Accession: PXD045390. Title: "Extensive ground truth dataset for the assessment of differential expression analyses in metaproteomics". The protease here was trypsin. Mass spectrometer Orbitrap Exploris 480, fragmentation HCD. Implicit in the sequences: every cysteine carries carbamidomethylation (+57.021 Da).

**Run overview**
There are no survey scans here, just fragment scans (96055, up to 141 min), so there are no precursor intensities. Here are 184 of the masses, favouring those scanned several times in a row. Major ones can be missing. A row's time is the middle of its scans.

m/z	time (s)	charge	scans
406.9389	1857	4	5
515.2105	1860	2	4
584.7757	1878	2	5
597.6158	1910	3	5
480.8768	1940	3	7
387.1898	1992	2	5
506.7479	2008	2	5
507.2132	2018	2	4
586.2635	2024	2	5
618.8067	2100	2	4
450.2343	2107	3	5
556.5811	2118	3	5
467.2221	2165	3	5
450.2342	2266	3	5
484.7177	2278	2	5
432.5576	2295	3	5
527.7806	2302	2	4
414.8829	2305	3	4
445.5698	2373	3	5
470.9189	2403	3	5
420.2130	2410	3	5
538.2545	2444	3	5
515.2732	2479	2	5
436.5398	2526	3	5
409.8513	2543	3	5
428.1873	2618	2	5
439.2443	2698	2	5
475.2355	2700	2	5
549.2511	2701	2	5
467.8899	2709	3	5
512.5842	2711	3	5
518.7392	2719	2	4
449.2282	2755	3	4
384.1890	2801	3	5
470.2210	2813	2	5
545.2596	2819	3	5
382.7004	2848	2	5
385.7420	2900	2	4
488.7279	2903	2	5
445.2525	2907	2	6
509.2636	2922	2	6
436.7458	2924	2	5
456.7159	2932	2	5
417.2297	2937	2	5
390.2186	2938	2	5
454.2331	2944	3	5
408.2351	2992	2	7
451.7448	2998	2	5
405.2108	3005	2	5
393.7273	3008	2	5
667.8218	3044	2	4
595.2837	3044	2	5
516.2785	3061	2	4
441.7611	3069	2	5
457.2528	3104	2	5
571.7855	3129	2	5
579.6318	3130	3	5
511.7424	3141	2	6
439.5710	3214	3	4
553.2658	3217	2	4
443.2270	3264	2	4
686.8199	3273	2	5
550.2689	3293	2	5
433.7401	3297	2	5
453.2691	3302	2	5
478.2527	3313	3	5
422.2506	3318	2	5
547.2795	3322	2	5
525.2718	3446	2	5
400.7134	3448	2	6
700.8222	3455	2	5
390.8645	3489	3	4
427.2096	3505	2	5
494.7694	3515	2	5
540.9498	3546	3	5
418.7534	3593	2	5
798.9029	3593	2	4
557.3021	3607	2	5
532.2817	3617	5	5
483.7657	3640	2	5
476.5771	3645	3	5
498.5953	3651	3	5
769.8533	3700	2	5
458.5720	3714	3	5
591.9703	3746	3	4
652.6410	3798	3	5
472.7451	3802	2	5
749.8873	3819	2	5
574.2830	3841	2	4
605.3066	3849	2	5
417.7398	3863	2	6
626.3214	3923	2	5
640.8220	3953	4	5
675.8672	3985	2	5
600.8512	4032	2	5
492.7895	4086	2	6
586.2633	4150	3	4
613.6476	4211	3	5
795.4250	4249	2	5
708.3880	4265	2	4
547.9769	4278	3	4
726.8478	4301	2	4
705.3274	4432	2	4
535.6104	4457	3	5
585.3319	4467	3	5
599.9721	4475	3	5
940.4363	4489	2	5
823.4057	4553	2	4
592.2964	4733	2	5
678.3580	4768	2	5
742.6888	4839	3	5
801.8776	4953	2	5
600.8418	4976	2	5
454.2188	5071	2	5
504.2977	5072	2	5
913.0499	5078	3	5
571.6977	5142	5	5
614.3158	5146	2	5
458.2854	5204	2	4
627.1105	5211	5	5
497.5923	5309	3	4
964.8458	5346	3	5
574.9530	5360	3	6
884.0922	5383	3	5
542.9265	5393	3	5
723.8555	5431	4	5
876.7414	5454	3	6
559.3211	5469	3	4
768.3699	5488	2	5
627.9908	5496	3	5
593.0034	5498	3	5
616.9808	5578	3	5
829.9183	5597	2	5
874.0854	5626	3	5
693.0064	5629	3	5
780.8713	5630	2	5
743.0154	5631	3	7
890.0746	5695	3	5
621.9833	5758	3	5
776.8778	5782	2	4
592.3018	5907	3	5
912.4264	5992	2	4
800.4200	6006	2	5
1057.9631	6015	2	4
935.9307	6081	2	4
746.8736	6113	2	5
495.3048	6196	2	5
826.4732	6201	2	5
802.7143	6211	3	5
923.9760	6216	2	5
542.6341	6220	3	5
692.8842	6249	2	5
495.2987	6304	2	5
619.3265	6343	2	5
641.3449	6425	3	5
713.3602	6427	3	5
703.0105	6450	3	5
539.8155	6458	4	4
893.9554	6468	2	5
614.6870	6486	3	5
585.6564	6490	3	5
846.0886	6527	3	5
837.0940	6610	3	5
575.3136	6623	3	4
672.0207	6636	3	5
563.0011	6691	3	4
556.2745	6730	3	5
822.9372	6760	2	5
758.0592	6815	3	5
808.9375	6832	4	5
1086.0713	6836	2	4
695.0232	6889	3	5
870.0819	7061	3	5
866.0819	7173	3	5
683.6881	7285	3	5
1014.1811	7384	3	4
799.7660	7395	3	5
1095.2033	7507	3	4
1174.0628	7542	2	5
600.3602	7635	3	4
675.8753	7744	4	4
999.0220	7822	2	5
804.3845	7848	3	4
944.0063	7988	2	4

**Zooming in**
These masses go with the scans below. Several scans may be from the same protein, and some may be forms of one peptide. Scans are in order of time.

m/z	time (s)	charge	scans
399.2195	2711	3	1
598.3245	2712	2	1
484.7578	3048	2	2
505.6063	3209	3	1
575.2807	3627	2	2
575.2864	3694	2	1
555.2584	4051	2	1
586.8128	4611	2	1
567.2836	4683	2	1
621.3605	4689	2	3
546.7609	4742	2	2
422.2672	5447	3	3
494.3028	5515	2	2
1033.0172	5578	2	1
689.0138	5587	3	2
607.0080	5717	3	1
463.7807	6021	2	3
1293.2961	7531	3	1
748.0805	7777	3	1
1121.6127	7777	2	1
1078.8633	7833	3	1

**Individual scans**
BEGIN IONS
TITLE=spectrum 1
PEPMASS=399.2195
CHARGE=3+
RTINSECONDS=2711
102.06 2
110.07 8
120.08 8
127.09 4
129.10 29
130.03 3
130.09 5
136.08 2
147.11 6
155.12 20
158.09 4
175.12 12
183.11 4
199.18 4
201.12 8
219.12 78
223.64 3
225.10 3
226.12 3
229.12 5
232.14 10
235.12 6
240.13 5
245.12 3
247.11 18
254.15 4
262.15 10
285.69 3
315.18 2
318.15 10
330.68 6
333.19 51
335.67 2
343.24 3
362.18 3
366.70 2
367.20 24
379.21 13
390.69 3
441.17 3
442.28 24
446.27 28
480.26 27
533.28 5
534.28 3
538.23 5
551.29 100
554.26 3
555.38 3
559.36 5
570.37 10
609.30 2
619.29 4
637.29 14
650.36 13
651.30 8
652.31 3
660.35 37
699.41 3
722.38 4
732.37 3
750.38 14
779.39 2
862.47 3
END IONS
Identified fragments: {"175.12": "y1", "262.15": "y2", "333.19": "y3", "446.27": "y4", "223.64": "y4(2+)", "559.36": "y5", "862.47": "y8", "637.29": "b6", "750.38": "b7", "158.09": "y1-NH3", "245.12": "y2-NH3", "315.18": "y3-H2O", "379.21": "y7-H2O(2+)", "619.29": "b6-H2O", "732.37": "b7-H2O", "722.38": "a7", "441.17": "int HSSE", "538.23": "int PHSSE", "102.06": "imm(E)", "110.07": "imm(H)"}
Top candidate: VPHSSELLASR
Confidence: almost certain
Source protein: non-specific protein-tyrosine kinase (PssP, Q1MD28, Rhizobium johnstonii)
Another precursor seems to contribute: M[Oxidation]VATFGR (2+), giving y2 232.14, b2 247.11, b3 318.15, y4 480.26, y5 551.29, y6 650.36

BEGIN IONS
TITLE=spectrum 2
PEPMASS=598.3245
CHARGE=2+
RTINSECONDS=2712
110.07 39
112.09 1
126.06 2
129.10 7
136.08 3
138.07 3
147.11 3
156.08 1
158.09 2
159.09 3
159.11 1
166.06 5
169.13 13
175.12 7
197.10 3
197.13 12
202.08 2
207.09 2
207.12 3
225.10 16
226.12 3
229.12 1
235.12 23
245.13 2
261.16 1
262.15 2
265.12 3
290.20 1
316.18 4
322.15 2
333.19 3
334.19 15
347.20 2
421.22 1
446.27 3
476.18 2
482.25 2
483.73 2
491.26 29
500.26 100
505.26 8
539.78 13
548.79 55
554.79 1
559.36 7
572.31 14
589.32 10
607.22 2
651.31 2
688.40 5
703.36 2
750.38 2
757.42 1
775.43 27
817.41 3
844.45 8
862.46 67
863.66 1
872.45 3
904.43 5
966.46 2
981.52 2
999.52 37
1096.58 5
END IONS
The same neutral mass as scan 1, in a different charge state and at about the same time. Shared peaks include scan 1's b7, y1, y2, y3, y4, y5 and y8.
Identified fragments: {"175.12": "y1", "262.15": "y2", "333.19": "y3", "446.27": "y4", "559.36": "y5", "688.40": "y6", "775.43": "y7", "862.46": "y8", "999.52": "y9", "500.26": "y9(2+)", "1096.58": "y10", "548.79": "y10(2+)", "197.13": "b2", "334.19": "b3", "421.22": "b4", "750.38": "b7", "158.09": "y1-NH3", "245.13": "y2-NH3", "757.42": "y7-H2O", "844.45": "y8-H2O", "981.52": "y9-H2O", "491.26": "y9-H2O(2+)", "539.78": "y10-H2O(2+)", "316.18": "b3-H2O", "169.13": "a2", "589.32": "parent-H2O(2+)", "197.10": "int HS-CO", "207.09": "int HS-H2O", "207.12": "int PH-CO", "225.10": "int HS", "235.12": "int PH", "322.15": "int PHS", "110.07": "imm(H)", "112.09": "imm(R-NH3)"}
Top candidate: VPHSSELLASR
Confidence: almost certain
Source protein: non-specific protein-tyrosine kinase (PssP, Q1MD28, Rhizobium johnstonii)
Another precursor seems to contribute: EYSNMPQATR (2+), giving y3 347.20, y5 572.31, y6 703.36, y8 904.43

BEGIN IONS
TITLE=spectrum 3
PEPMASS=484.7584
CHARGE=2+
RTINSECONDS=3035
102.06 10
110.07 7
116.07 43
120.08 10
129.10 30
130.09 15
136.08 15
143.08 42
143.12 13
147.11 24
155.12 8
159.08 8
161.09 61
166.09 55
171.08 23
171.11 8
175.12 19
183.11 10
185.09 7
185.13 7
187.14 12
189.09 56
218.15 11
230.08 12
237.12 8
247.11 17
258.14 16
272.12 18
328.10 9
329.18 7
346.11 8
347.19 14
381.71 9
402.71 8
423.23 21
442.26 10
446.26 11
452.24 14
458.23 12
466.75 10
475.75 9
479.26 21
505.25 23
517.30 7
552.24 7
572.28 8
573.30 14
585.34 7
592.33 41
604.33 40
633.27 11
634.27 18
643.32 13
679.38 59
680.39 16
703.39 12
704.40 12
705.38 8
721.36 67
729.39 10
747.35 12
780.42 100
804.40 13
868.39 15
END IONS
Identified fragments: {"147.11": "y1", "218.15": "y2", "479.26": "y4", "679.38": "y6", "780.42": "y7", "189.09": "b2", "129.10": "y1-H2O", "130.09": "y1-NH3", "381.71": "y7-H2O(2+)", "171.08": "b2-H2O", "272.12": "b3-H2O", "804.40": "b8-H2O", "161.09": "a2", "475.75": "parent-H2O(2+)", "120.08": "imm(F)"}
Top candidate: STTSINFAK
Confidence: almost certain
Source protein: non-specific protein-tyrosine kinase (PssP, Q1MD28, Rhizobium johnstonii)
Another precursor seems to contribute: M[Oxidation]NKNELVSAVAEK (3+), giving y3 347.19, y4 446.26, y5 517.30, y6 604.33, b5 633.27

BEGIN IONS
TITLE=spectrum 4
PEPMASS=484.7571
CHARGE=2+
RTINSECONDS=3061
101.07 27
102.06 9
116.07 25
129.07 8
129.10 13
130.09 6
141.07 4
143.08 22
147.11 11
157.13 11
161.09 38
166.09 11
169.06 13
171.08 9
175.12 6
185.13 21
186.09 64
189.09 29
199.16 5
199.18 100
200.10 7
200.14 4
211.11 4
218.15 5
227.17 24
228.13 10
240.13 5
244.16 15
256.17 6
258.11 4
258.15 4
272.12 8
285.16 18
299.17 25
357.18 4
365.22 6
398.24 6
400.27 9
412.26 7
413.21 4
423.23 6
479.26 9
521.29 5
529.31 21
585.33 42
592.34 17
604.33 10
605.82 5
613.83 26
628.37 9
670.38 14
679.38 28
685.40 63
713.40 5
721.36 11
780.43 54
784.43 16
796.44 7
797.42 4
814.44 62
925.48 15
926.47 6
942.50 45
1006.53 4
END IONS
Same precursor as scan 3 and at about the same time. Shared peaks include scan 3's b2, y1, y2, y4, y6 and y7.
Identified fragments: {"147.11": "y1", "218.15": "y2", "365.22": "y3", "479.26": "y4", "240.13": "y4(2+)", "592.34": "y5", "679.38": "y6", "780.43": "y7", "189.09": "b2", "129.10": "y1-H2O", "130.09": "y1-NH3", "200.14": "y2-H2O", "171.08": "b2-H2O", "272.12": "b3-H2O", "161.09": "a2"}
Top candidate: STTSINFAK
Confidence: almost certain
Source protein: non-specific protein-tyrosine kinase (PssP, Q1MD28, Rhizobium johnstonii)
Another precursor seems to contribute: ILGQVQEGVERPK (3+), giving b2 227.17, y2 244.16, y3 400.27, b4 412.26, y4 529.31, y5 628.37, y6 685.40, y7 814.44, y8 942.50

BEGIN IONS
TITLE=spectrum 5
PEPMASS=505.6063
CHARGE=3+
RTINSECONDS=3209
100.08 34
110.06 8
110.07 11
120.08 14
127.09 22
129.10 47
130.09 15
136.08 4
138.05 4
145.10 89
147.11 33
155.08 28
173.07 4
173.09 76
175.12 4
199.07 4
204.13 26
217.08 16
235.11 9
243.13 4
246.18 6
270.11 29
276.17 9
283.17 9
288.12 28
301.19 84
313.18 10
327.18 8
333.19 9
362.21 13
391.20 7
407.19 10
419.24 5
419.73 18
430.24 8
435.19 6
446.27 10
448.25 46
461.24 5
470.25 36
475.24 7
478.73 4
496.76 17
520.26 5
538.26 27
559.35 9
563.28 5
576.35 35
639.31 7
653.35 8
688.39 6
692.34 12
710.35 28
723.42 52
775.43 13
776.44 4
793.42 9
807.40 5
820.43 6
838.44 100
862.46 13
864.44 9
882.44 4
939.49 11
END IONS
Against scan 1, this peptide measures about 319.16 Da heavier. The peaks in common include scan 1's y1, y3, y4, y5 and y8.
Identified fragments: {"175.12": "y1", "333.19": "y3", "446.27": "y4", "559.35": "y5", "688.39": "y6", "775.43": "y7", "862.46": "y8", "419.24": "b3", "653.35": "b5", "327.18": "b5(2+)", "478.73": "b8(2+)", "110.07": "imm(H)", "136.08": "imm(Y)"}
Top candidate: YRVPHSSELLASR
Confidence: highly likely
Source protein: non-specific protein-tyrosine kinase (PssP, Q1MD28, Rhizobium johnstonii)
Another precursor seems to contribute: ATDFKFPGK (2+), giving y1 147.11, b2 173.09, y2 204.13, b3 288.12, y3 301.19, b4 435.19, y4 448.25, b5 563.28, y5 576.35, b6 710.35, y6 723.42, b7 807.40, y7 838.44, y8 939.49

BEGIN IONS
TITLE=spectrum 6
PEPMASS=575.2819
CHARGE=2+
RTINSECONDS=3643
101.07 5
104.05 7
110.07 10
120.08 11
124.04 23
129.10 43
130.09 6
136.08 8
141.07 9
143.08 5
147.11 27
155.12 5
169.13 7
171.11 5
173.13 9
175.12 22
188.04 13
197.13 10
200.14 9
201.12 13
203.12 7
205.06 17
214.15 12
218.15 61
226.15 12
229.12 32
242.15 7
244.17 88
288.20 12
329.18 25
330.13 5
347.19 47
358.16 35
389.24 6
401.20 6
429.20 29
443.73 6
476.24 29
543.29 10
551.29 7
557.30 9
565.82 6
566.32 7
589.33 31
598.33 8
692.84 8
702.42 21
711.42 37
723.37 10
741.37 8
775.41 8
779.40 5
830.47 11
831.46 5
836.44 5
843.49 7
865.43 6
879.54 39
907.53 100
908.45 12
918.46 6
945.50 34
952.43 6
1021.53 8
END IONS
Identified fragments: {"175.12": "y1", "589.33": "y5", "702.42": "y6", "830.47": "y7", "945.50": "y8", "205.06": "b2", "141.07": "b2-CH4SO", "543.29": "parent-CH4SO(2+)", "101.07": "imm(Q)", "104.05": "imm(M)"}
Top candidate: GM[Oxidation]DQLLETAR
Confidence: almost certain
Source protein: non-specific protein-tyrosine kinase (PssP, Q1MD28, Rhizobium johnstonii)

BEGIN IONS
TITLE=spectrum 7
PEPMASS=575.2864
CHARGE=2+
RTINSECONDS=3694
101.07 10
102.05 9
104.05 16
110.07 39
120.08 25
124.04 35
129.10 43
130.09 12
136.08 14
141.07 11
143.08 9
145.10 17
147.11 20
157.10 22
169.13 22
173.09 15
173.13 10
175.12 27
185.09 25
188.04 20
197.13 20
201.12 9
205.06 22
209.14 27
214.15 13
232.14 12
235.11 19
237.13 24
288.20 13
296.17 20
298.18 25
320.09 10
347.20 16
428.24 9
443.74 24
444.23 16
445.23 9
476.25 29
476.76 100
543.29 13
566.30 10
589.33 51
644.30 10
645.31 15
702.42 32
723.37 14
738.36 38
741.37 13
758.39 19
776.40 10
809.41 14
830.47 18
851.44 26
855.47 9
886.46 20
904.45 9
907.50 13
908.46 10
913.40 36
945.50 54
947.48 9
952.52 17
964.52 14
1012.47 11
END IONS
The same precursor as scan 6. The peaks in common include that scan's b2, y1, y5, y6, y7 and y8.
Identified fragments: {"175.12": "y1", "347.20": "y3", "476.25": "y4", "589.33": "y5", "702.42": "y6", "830.47": "y7", "945.50": "y8", "205.06": "b2", "320.09": "b3", "141.07": "b2-CH4SO", "101.07": "imm(Q)", "102.05": "imm(E)", "104.05": "imm(M)"}
Top candidate: GM[Oxidation]DQLLETAR
Confidence: highly likely
Source protein: non-specific protein-tyrosine kinase (PssP, Q1MD28, Rhizobium johnstonii)

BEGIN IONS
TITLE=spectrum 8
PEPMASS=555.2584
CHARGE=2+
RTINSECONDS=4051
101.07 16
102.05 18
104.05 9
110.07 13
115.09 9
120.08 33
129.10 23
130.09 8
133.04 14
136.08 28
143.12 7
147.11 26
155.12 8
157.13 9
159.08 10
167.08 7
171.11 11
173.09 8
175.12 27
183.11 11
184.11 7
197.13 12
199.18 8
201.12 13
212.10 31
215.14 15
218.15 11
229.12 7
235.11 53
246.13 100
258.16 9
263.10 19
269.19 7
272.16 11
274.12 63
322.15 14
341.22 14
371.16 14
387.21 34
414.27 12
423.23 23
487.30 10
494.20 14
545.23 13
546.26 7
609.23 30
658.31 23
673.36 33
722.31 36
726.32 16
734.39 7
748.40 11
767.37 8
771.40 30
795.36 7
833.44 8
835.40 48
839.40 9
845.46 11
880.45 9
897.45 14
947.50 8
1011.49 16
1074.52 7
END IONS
Identified fragments: {"175.12": "y1", "322.15": "y2", "494.20": "y4", "609.23": "y5", "722.31": "y6", "835.40": "y7", "274.12": "b2", "387.21": "b3", "258.16": "y2-CH4SO", "545.23": "y5-CH4SO", "658.31": "y6-CH4SO", "771.40": "y7-CH4SO", "133.04": "a1", "246.13": "a2", "104.05": "imm(M)"}
Top candidate: CLLIDGDM[Oxidation]R selected as M+1
Confidence: almost certain
Source protein: non-specific protein-tyrosine kinase (PssP, Q1MD28, Rhizobium johnstonii)

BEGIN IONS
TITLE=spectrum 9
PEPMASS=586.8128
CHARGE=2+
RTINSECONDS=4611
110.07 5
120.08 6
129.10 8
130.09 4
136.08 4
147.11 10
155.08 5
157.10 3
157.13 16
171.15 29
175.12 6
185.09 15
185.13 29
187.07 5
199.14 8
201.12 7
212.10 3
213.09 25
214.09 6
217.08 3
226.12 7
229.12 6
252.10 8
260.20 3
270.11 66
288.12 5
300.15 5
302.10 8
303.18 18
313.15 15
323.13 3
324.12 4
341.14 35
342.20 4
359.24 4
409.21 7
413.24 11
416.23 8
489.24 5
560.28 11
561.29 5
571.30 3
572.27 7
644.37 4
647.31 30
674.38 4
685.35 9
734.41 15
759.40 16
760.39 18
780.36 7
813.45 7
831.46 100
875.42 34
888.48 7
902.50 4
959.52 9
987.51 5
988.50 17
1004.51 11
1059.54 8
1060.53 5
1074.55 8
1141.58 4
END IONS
Identified fragments: {"175.12": "y1", "303.18": "y2", "489.24": "y4", "560.28": "y5", "647.31": "y6", "760.39": "y7", "875.42": "y8", "988.50": "y9", "1059.54": "y10", "185.13": "b2", "413.24": "b4", "157.13": "a2", "300.15": "int AID", "342.20": "int IDL"}
Top candidate: IAIDLSAADQR
Confidence: highly likely
Source protein: non-specific protein-tyrosine kinase (PssP, Q1MD28, Rhizobium johnstonii)
Another precursor seems to contribute: DPGAPPVDYIK (2+), giving y1 147.11, b2 213.09, y2 260.20, b3 270.11, b4 341.14, y6 734.41, y7 831.46, y8 902.50, y9 959.52

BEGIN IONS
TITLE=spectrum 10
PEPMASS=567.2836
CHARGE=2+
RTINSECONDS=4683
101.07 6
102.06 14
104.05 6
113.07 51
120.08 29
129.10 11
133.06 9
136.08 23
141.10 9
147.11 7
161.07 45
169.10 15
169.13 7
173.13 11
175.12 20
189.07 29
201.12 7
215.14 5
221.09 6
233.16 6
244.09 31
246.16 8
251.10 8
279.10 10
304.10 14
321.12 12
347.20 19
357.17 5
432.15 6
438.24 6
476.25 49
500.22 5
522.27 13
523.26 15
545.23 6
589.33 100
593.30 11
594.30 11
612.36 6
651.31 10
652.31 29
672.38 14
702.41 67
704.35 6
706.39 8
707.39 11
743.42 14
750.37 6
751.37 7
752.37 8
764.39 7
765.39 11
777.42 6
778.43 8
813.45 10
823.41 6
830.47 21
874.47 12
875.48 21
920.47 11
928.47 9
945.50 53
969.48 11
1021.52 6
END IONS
Against scan 6, the neutral mass is about 16.00 Da lighter. Shared peaks include that scan's y1, y5, y6, y7 and y8. Moved by the same mass: scan 6's b2 to 189.07.
Identified fragments: {"175.12": "y1", "246.16": "y2", "347.20": "y3", "476.25": "y4", "589.33": "y5", "702.41": "y6", "830.47": "y7", "945.50": "y8", "189.07": "b2", "304.10": "b3", "432.15": "b4", "545.23": "b5", "813.45": "y7-NH3", "928.47": "y8-NH3", "161.07": "a2", "244.09": "int DQ", "357.17": "int DQL", "101.07": "imm(Q)", "102.06": "imm(E)", "104.05": "imm(M)"}
Top candidate: GMDQLLETAR
Confidence: almost certain
Source protein: non-specific protein-tyrosine kinase (PssP, Q1MD28, Rhizobium johnstonii)
Another precursor seems to contribute: VHASQEVAPALAEAFR (3+), giving y4 522.27, b5 523.26, y5 593.30, b6 652.31, y6 706.39, b7 751.37, y7 777.42, y8 874.47

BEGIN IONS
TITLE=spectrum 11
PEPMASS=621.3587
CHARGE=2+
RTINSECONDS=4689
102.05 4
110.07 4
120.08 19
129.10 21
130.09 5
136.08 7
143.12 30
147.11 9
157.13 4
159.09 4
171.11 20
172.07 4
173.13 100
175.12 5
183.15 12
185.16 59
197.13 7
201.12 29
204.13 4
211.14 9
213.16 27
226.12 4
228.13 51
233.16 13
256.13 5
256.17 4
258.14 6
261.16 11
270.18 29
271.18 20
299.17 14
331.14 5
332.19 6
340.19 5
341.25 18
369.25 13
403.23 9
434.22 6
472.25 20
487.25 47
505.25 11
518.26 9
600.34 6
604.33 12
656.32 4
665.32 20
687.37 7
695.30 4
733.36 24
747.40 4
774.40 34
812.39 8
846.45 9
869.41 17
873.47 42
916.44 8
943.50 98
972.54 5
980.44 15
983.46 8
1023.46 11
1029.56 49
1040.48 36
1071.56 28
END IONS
Identified fragments: {"147.11": "y1", "204.13": "y2", "487.25": "y5", "600.34": "y6", "687.37": "y7", "774.40": "y8", "873.47": "y9", "972.54": "y10", "1029.56": "y11", "213.16": "b2", "270.18": "b3", "369.25": "b4", "129.10": "y1-H2O", "130.09": "y1-NH3", "185.16": "a2", "341.25": "a4", "256.17": "int GVV", "102.05": "imm(E)"}
Top candidate: VIGVVSSLPGEGK
Confidence: almost certain
Source protein: non-specific protein-tyrosine kinase (PssP, Q1MD28, Rhizobium johnstonii)
Another precursor seems to contribute: SLGNGFFDAANK (2+), giving b2 201.12, b3 258.14, y2 261.16, y3 332.19, y4 403.23, y5 518.26, y6 665.32, y7 812.39, y8 869.41, y9 983.46, y10 1040.48

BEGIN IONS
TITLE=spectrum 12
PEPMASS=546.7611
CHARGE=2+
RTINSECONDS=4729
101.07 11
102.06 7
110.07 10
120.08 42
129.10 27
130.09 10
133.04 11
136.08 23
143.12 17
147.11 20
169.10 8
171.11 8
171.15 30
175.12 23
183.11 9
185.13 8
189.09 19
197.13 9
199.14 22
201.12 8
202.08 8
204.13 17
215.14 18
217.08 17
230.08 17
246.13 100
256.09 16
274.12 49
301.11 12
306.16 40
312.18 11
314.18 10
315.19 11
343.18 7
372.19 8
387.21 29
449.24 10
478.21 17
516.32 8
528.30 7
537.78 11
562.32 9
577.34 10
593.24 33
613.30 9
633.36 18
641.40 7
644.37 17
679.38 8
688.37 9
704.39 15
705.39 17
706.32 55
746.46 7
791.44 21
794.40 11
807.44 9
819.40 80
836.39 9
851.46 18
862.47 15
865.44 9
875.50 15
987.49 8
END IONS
Identified fragments: {"175.12": "y1", "306.16": "y2", "478.21": "y4", "593.24": "y5", "706.32": "y6", "819.40": "y7", "274.12": "b2", "387.21": "b3", "133.04": "a1", "246.13": "a2"}
Top candidate: CLLIDGDMR
Confidence: almost certain
Source protein: non-specific protein-tyrosine kinase (PssP, Q1MD28, Rhizobium johnstonii)

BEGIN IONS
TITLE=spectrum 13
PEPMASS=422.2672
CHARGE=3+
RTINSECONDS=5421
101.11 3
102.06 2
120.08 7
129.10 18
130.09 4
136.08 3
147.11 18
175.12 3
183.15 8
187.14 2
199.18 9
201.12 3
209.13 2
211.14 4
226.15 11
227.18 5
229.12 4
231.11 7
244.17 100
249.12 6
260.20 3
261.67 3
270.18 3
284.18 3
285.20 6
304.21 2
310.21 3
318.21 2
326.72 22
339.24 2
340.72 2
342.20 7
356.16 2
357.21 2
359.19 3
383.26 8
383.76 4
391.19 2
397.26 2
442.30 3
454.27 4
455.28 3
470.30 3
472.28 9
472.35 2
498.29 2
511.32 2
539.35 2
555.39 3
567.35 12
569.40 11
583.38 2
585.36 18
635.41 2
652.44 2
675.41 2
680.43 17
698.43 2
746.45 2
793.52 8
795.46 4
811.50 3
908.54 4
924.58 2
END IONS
Identified fragments: {"147.11": "y1", "244.17": "y2", "359.19": "y3", "472.28": "y4", "585.36": "y5", "211.14": "b2", "339.24": "b3", "454.27": "b4", "567.35": "b5", "284.18": "b5(2+)", "680.43": "b6", "340.72": "b6(2+)", "793.52": "b7", "397.26": "b7(2+)", "511.32": "b9(2+)", "129.10": "y1-H2O", "130.09": "y1-NH3", "226.15": "y2-H2O", "908.54": "y8-H2O", "183.15": "a2", "539.35": "a5", "652.44": "a6", "201.12": "int DL-CO", "229.12": "int DL", "342.20": "int DLI", "357.21": "int LKD", "470.30": "int LKDL", "101.11": "imm(K)"}
Top candidate: PLKDLILLDPK
Confidence: almost certain
Source protein: non-specific protein-tyrosine kinase (PssP, Q1MD28, Rhizobium johnstonii)

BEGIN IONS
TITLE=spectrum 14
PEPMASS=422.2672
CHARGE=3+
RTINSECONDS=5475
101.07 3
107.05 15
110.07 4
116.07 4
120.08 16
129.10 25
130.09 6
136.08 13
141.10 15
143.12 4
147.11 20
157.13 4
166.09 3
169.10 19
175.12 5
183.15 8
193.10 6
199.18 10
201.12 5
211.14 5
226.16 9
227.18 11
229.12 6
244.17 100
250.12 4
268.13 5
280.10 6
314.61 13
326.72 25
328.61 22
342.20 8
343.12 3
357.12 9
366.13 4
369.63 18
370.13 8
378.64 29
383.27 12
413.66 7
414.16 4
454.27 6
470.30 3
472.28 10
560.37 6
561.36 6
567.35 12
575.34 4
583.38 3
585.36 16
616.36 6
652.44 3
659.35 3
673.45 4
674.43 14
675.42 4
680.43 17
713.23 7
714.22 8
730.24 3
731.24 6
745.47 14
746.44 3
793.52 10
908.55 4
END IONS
Same precursor as scan 13. The peaks in common include scan 13's b4, b5, b6, b7, y1, y2, y4 and y5.
Identified fragments: {"147.11": "y1", "244.17": "y2", "472.28": "y4", "585.36": "y5", "211.14": "b2", "454.27": "b4", "567.35": "b5", "680.43": "b6", "793.52": "b7", "129.10": "y1-H2O", "130.09": "y1-NH3", "226.16": "y2-H2O", "908.55": "y8-H2O", "183.15": "a2", "652.44": "a6", "342.20": "int DLI"}
Top candidate: PLKDLILLDPK
Confidence: almost certain
Source protein: non-specific protein-tyrosine kinase (PssP, Q1MD28, Rhizobium johnstonii)

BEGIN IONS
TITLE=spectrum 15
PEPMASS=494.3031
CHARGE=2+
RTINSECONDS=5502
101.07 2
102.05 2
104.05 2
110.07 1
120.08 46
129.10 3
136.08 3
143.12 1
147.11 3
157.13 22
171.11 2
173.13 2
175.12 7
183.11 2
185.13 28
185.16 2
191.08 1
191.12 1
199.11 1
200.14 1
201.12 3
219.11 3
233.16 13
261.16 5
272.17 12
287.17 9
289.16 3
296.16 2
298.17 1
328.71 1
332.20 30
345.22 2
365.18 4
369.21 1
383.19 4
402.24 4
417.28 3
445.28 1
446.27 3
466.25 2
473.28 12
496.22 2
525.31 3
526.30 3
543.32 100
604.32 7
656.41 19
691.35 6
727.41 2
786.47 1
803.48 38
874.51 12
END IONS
Identified fragments: {"175.12": "y1", "345.22": "y3", "446.27": "y4", "543.32": "y5", "272.17": "y5(2+)", "656.41": "y6", "328.71": "y6(2+)", "803.48": "y7", "402.24": "y7(2+)", "874.51": "y8", "185.13": "b2", "332.20": "b3", "445.28": "b4", "525.31": "y5-H2O", "526.30": "y5-NH3", "157.13": "a2", "417.28": "a4", "143.12": "int VA-CO", "171.11": "int VA", "173.13": "int TV-CO", "183.11": "int TV-H2O", "191.12": "int AF-CO", "199.11": "int PT", "201.12": "int TV", "219.11": "int AF", "233.16": "int FL-CO", "261.16": "int FL", "298.17": "int PTV", "120.08": "imm(F)"}
Top candidate: LAFLPTVAR
Confidence: almost certain
Source protein: non-specific protein-tyrosine kinase (PssP, Q1MD28, Rhizobium johnstonii)

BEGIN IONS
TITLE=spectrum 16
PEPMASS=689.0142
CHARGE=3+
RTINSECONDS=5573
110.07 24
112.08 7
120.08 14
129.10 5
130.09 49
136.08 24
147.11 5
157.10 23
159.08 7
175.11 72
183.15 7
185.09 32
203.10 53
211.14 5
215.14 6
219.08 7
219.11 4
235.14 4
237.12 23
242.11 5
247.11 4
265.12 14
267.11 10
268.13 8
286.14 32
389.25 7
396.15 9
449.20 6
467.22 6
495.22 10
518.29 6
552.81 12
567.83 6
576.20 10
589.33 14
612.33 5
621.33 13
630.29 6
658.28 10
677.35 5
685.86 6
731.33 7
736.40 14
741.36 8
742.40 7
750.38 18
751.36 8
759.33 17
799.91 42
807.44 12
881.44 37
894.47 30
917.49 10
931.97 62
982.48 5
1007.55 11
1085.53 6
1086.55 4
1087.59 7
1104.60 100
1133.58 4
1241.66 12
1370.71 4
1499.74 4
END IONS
Identified fragments: {"389.25": "y3", "518.29": "y4", "589.33": "y5", "736.40": "y6", "807.44": "y7", "894.47": "y8", "1007.55": "y9", "1104.60": "y10", "552.81": "y10(2+)", "1241.66": "y11", "621.33": "y11(2+)", "1370.71": "y12", "685.86": "y12(2+)", "1499.74": "y13", "750.38": "y13(2+)", "799.91": "y14(2+)", "881.44": "y15(2+)", "931.97": "y16(2+)", "982.48": "y17(2+)", "203.10": "b2", "612.33": "y11-H2O(2+)", "185.09": "b2-H2O", "286.14": "b3-H2O", "449.20": "b4-H2O", "175.11": "a2", "159.08": "int SA", "183.15": "int PL-CO", "211.14": "int PL", "215.14": "int TL", "219.11": "int AF", "237.12": "int TY-CO", "247.11": "int TY-H2O", "265.12": "int TY", "267.11": "int EH", "396.15": "int EEH", "495.22": "int VEEH", "110.07": "imm(H)", "120.08": "imm(F)", "136.08": "imm(Y)"}
Top candidate: TTTYVEEHPLSAFAETLR
Confidence: almost certain
Source protein: non-specific protein-tyrosine kinase (PssP, Q1MD28, Rhizobium johnstonii)

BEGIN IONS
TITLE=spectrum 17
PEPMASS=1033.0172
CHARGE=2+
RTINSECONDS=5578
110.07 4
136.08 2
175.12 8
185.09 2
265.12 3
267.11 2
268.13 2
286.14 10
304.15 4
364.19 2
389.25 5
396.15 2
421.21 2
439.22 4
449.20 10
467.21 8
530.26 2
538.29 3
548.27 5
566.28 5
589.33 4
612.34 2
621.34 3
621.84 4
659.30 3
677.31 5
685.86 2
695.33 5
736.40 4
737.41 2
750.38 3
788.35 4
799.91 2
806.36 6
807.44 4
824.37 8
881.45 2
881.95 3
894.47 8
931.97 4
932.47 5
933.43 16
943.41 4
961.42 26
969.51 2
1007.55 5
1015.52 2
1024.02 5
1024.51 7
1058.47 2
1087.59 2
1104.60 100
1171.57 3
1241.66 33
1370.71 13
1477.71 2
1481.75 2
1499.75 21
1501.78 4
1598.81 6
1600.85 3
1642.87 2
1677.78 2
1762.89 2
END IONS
The same neutral mass as scan 16, at another charge and at about the same time. Shared peaks include that scan's y11(2+), y12, y12(2+), y13, y13(2+), y14(2+), y15(2+) and y16(2+).
Identified fragments: {"175.12": "y1", "389.25": "y3", "589.33": "y5", "736.40": "y6", "807.44": "y7", "894.47": "y8", "1007.55": "y9", "1104.60": "y10", "1241.66": "y11", "621.34": "y11(2+)", "1370.71": "y12", "685.86": "y12(2+)", "1499.75": "y13", "750.38": "y13(2+)", "1598.81": "y14", "799.91": "y14(2+)", "881.45": "y15(2+)", "931.97": "y16(2+)", "304.15": "b3", "467.21": "b4", "566.28": "b5", "695.33": "b6", "824.37": "b7", "961.42": "b8", "1058.47": "b9", "1171.57": "b10", "1087.59": "y10-NH3", "612.34": "y11-H2O(2+)", "1481.75": "y13-H2O", "185.09": "b2-H2O", "286.14": "b3-H2O", "449.20": "b4-H2O", "548.27": "b5-H2O", "677.31": "b6-H2O", "806.36": "b7-H2O", "943.41": "b8-H2O", "439.22": "a4", "538.29": "a5", "933.43": "a8", "1024.02": "parent-H2O(2+)", "1024.51": "parent-NH3(2+)", "265.12": "int TY", "267.11": "int EH", "364.19": "int TYV", "396.15": "int EEH", "110.07": "imm(H)", "136.08": "imm(Y)", "621.84": "y11(2+)+i", "881.95": "y15(2+)+i", "932.47": "y16(2+)+i"}
Top candidate: TTTYVEEHPLSAFAETLR
Confidence: almost certain
Source protein: non-specific protein-tyrosine kinase (PssP, Q1MD28, Rhizobium johnstonii)

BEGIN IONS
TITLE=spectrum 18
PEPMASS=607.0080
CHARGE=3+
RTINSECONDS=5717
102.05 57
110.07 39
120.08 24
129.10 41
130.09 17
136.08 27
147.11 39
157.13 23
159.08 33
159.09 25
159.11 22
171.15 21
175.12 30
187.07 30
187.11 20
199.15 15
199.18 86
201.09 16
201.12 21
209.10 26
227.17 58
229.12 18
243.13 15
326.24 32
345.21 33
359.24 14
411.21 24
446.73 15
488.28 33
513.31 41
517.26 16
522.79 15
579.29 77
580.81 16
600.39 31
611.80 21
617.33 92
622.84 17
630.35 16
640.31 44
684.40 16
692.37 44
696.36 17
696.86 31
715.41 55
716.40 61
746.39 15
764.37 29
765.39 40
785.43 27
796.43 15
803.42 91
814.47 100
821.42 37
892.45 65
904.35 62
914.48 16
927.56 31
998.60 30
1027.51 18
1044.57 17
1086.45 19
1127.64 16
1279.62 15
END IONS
Identified fragments: {"147.11": "y1", "600.39": "y5", "715.41": "y6", "814.47": "y7", "927.56": "y8", "998.60": "y9", "1127.64": "y10", "209.10": "b2", "579.29": "b6", "692.37": "b7", "821.42": "b8", "411.21": "b8(2+)", "892.45": "b9", "446.73": "b9(2+)", "129.10": "y1-H2O", "130.09": "y1-NH3", "102.05": "imm(E)", "110.07": "imm(H)"}
Top candidate: HAEAGLLEAIVDSRPLK
Confidence: almost certain
Source protein: non-specific protein-tyrosine kinase (PssP, Q1MD28, Rhizobium johnstonii)

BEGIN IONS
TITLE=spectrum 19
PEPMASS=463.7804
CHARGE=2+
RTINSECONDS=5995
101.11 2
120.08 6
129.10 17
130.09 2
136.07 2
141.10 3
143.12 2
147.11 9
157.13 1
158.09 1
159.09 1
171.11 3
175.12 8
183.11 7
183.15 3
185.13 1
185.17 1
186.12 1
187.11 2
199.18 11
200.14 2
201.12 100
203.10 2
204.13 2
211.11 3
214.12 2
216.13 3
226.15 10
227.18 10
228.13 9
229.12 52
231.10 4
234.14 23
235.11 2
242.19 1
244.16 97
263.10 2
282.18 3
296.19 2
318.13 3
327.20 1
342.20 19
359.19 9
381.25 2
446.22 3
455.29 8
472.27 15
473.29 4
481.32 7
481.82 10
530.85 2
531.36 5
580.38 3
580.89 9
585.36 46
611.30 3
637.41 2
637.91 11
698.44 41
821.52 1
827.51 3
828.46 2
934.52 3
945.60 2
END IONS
Compared with scan 13, this peptide measures about 338.23 Da lighter. The peaks in common include scan 13's y1, y2, y3, y4 and y5. Shifted by that mass: scan 13's b5 to 229.12 (b2 here), b6 to 342.20 (b3 here), b7 to 455.29 (b4 here).
Identified fragments: {"147.11": "y1", "244.16": "y2", "359.19": "y3", "472.27": "y4", "585.36": "y5", "698.44": "y6", "229.12": "b2", "342.20": "b3", "455.29": "b4", "129.10": "y1-H2O", "130.09": "y1-NH3", "226.15": "y2-H2O", "211.11": "b2-H2O", "201.12": "a2", "199.18": "int LI-CO", "227.18": "int LI", "101.11": "imm(K)"}
Top candidate: DLILLDPK
Confidence: almost certain
Source protein: non-specific protein-tyrosine kinase (PssP, Q1MD28, Rhizobium johnstonii)

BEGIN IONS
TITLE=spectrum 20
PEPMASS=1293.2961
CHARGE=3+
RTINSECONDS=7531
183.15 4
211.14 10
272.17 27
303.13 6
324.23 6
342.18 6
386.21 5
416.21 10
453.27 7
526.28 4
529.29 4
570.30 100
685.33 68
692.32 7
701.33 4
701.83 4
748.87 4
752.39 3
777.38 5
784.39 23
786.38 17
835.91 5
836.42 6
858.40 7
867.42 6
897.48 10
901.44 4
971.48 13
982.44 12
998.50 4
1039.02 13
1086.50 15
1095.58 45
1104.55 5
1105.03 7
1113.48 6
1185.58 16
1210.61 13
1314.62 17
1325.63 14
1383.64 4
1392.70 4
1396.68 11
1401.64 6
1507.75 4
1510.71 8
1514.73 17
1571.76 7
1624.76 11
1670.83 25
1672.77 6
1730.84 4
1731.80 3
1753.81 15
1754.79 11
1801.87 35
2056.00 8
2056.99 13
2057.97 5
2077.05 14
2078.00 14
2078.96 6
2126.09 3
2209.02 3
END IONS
Identified fragments: {"272.17": "y2", "386.21": "y3", "570.30": "y5", "685.33": "y6", "784.39": "y7", "897.48": "y8", "1095.58": "y10", "1210.61": "y11", "1325.63": "y12", "1396.68": "y13", "1510.71": "y14", "1624.76": "y15", "1753.81": "y16", "2077.05": "y19", "1039.02": "y19(2+)", "1104.55": "y20(2+)", "858.40": "b8", "971.48": "b9", "1086.50": "b10", "1185.58": "b11", "1314.62": "b12", "1401.64": "b13", "701.33": "b13(2+)", "1514.73": "b14", "1571.76": "b15", "786.38": "b15(2+)", "1670.83": "b16", "835.91": "b16(2+)", "1801.87": "b17", "901.44": "b17(2+)", "1383.64": "b13-H2O", "692.32": "b13-H2O(2+)", "748.87": "b14-H2O(2+)", "777.38": "b15-H2O(2+)", "183.15": "int PL-CO", "211.14": "int PL", "324.23": "int PLI", "342.18": "int MPL", "453.27": "int PLIE", "526.28": "int PTLVD", "701.83": "b13(2+)+i", "836.42": "b16(2+)+i"}
Top candidate: TGDDVRDVLDVESLGVMPLIENNADDPTLVDPSNPR
Confidence: almost certain
Source protein: non-specific protein-tyrosine kinase (PssP, Q1MD28, Rhizobium johnstonii)

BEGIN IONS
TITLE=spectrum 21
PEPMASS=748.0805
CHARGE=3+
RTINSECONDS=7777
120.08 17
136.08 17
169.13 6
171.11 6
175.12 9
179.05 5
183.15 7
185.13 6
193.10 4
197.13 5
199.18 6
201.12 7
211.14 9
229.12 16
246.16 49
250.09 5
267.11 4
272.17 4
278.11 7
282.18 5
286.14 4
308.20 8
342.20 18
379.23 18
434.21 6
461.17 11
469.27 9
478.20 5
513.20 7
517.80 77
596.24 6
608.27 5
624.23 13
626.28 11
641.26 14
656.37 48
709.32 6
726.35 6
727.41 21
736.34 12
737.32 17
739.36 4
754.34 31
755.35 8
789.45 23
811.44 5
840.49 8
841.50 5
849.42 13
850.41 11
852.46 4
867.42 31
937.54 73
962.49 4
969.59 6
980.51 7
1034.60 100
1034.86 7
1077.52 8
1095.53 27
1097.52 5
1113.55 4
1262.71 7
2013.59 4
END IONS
Identified fragments: {"175.12": "y1", "246.16": "y2", "656.37": "y6", "727.41": "y7", "840.49": "y8", "937.54": "y9", "469.27": "y9(2+)", "1034.60": "y10", "517.80": "y10(2+)", "1262.71": "y12", "478.20": "b4", "641.26": "b5", "754.34": "b6", "867.42": "b7", "980.51": "b8", "1095.53": "b9", "461.17": "b4-NH3", "624.23": "b5-NH3", "736.34": "b6-H2O", "737.32": "b6-NH3", "849.42": "b7-H2O", "850.41": "b7-NH3", "962.49": "b8-H2O", "1077.52": "b9-H2O", "169.13": "int PV-CO", "183.15": "int LP-CO", "185.13": "int LA", "197.13": "int PV", "201.12": "int ID-CO", "211.14": "int LP", "229.12": "int ID", "282.18": "int PLA", "286.14": "int VDA", "308.20": "int LPP", "342.20": "int IID", "379.23": "int PPLA", "513.20": "int SFDY", "120.08": "imm(F)", "136.08": "imm(Y)"}
Top candidate: QSFDYIIIDLPPLAPVVDAR
Confidence: highly likely
Source protein: non-specific protein-tyrosine kinase (PssP, Q1MD28, Rhizobium johnstonii)

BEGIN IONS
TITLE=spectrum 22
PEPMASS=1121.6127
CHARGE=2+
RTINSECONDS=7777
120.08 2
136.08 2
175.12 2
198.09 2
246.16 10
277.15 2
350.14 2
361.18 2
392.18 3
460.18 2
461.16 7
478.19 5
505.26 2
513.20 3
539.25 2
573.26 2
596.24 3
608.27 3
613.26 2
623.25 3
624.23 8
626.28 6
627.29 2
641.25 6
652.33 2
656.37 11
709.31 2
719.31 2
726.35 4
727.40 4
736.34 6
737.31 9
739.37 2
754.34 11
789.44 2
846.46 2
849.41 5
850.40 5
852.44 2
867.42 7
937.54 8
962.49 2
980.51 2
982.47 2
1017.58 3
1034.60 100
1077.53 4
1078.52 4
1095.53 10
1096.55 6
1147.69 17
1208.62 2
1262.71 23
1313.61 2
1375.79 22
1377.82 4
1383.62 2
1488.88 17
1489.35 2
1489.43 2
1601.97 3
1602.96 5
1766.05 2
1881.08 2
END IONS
The same neutral mass as scan 21, in a different charge state and at about the same time. Shared peaks include that scan's b9, y1, y2, y6, y7, y9, y10 and y12.
Identified fragments: {"175.12": "y1", "246.16": "y2", "361.18": "y3", "656.37": "y6", "727.40": "y7", "937.54": "y9", "1034.60": "y10", "1147.69": "y11", "1262.71": "y12", "1375.79": "y13", "1488.88": "y14", "1601.97": "y15", "478.19": "b4", "641.25": "b5", "754.34": "b6", "867.42": "b7", "980.51": "b8", "1095.53": "b9", "1208.62": "b10", "1017.58": "y10-NH3", "198.09": "b2-H2O", "460.18": "b4-H2O", "461.16": "b4-NH3", "623.25": "b5-H2O", "624.23": "b5-NH3", "736.34": "b6-H2O", "737.31": "b6-NH3", "849.41": "b7-H2O", "850.40": "b7-NH3", "962.49": "b8-H2O", "1077.53": "b9-H2O", "613.26": "a5", "277.15": "int YI", "350.14": "int SFD", "392.18": "int DYI", "505.26": "int DYII", "513.20": "int SFDY", "120.08": "imm(F)", "136.08": "imm(Y)"}
Top candidate: QSFDYIIIDLPPLAPVVDAR
Confidence: almost certain
Source protein: non-specific protein-tyrosine kinase (PssP, Q1MD28, Rhizobium johnstonii)

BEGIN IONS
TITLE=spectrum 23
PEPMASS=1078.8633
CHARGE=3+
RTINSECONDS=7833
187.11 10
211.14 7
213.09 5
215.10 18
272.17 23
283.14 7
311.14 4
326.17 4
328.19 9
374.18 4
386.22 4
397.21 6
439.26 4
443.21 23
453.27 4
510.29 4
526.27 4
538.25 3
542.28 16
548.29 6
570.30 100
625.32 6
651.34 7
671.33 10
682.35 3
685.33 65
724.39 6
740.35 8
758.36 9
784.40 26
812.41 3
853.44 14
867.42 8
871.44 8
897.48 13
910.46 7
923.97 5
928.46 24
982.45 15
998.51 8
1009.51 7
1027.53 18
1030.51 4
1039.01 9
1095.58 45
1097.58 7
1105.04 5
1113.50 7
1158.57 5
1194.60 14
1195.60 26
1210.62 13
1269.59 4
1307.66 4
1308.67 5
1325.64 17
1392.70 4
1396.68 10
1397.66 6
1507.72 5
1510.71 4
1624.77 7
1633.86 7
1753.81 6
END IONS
Relative to scan 20, the neutral mass is about 643.30 Da lighter. Shared peaks include scan 20's y10, y11, y12, y13, y14, y15, y16 and y19(2+). Shifted by that mass: scan 20's b8 to 215.10 (b2 here), b9 to 328.19 (b3 here), b10 to 443.21 (b4 here), b11 to 542.28 (b5 here), b12 to 671.33 (b6 here).
Identified fragments: {"272.17": "y2", "386.22": "y3", "570.30": "y5", "685.33": "y6", "784.40": "y7", "897.48": "y8", "998.51": "y9", "1095.58": "y10", "548.29": "y10(2+)", "1210.62": "y11", "1325.64": "y12", "1396.68": "y13", "1510.71": "y14", "1624.77": "y15", "1753.81": "y16", "1039.01": "y19(2+)", "215.10": "b2", "328.19": "b3", "443.21": "b4", "542.28": "b5", "671.33": "b6", "758.36": "b7", "871.44": "b8", "928.46": "b9", "1027.53": "b10", "1158.57": "b11", "1030.51": "y19-NH3(2+)", "740.35": "b7-H2O", "853.44": "b8-H2O", "910.46": "b9-H2O", "1009.51": "b10-H2O", "187.11": "a2", "211.14": "int PL", "213.09": "int DP", "453.27": "int PLIE"}
Top candidate: DVLDVESLGVMPLIENNADDPTLVDPSNPR
Confidence: almost certain
Source protein: non-specific protein-tyrosine kinase (PssP, Q1MD28, Rhizobium johnstonii)

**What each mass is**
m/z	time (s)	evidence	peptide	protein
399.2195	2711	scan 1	VPHSSELLASR	PssP
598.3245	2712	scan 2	VPHSSELLASR	PssP
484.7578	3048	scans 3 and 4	STTSINFAK	PssP
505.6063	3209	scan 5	YRVPHSSELLASR	PssP
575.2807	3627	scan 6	GM[Oxidation]DQLLETAR	PssP
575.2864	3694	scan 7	GM[Oxidation]DQLLETAR	PssP
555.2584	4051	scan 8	CLLIDGDM[Oxidation]R selected as M+1	PssP
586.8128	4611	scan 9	IAIDLSAADQR	PssP
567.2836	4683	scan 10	GMDQLLETAR	PssP
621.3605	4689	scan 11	VIGVVSSLPGEGK	PssP
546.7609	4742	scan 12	CLLIDGDMR	PssP
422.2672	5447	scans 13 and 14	PLKDLILLDPK	PssP
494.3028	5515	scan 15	LAFLPTVAR	PssP
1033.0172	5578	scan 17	TTTYVEEHPLSAFAETLR	PssP
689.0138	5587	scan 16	TTTYVEEHPLSAFAETLR	PssP
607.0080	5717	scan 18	HAEAGLLEAIVDSRPLK	PssP
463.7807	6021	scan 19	DLILLDPK	PssP
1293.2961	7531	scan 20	TGDDVRDVLDVESLGVMPLIENNADDPTLVDPSNPR	PssP
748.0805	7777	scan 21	QSFDYIIIDLPPLAPVVDAR	PssP
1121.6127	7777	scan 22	QSFDYIIIDLPPLAPVVDAR	PssP
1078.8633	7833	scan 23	DVLDVESLGVMPLIENNADDPTLVDPSNPR	PssP

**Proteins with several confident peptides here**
- Scans 1, 2, 3, 4, 5, 6, 7, 8, 9, 10, 11, 12, 13, 14, 15, 16, 17, 18, 19, 20, 21, 22 and 23: 15 peptides of non-specific protein-tyrosine kinase (PssP, Q1MD28, Rhizobium johnstonii). These scans cover residues 481-516, 524-541, 545-555, 558-579, 588-596, 607-631 and 634-685 of its 758 residues.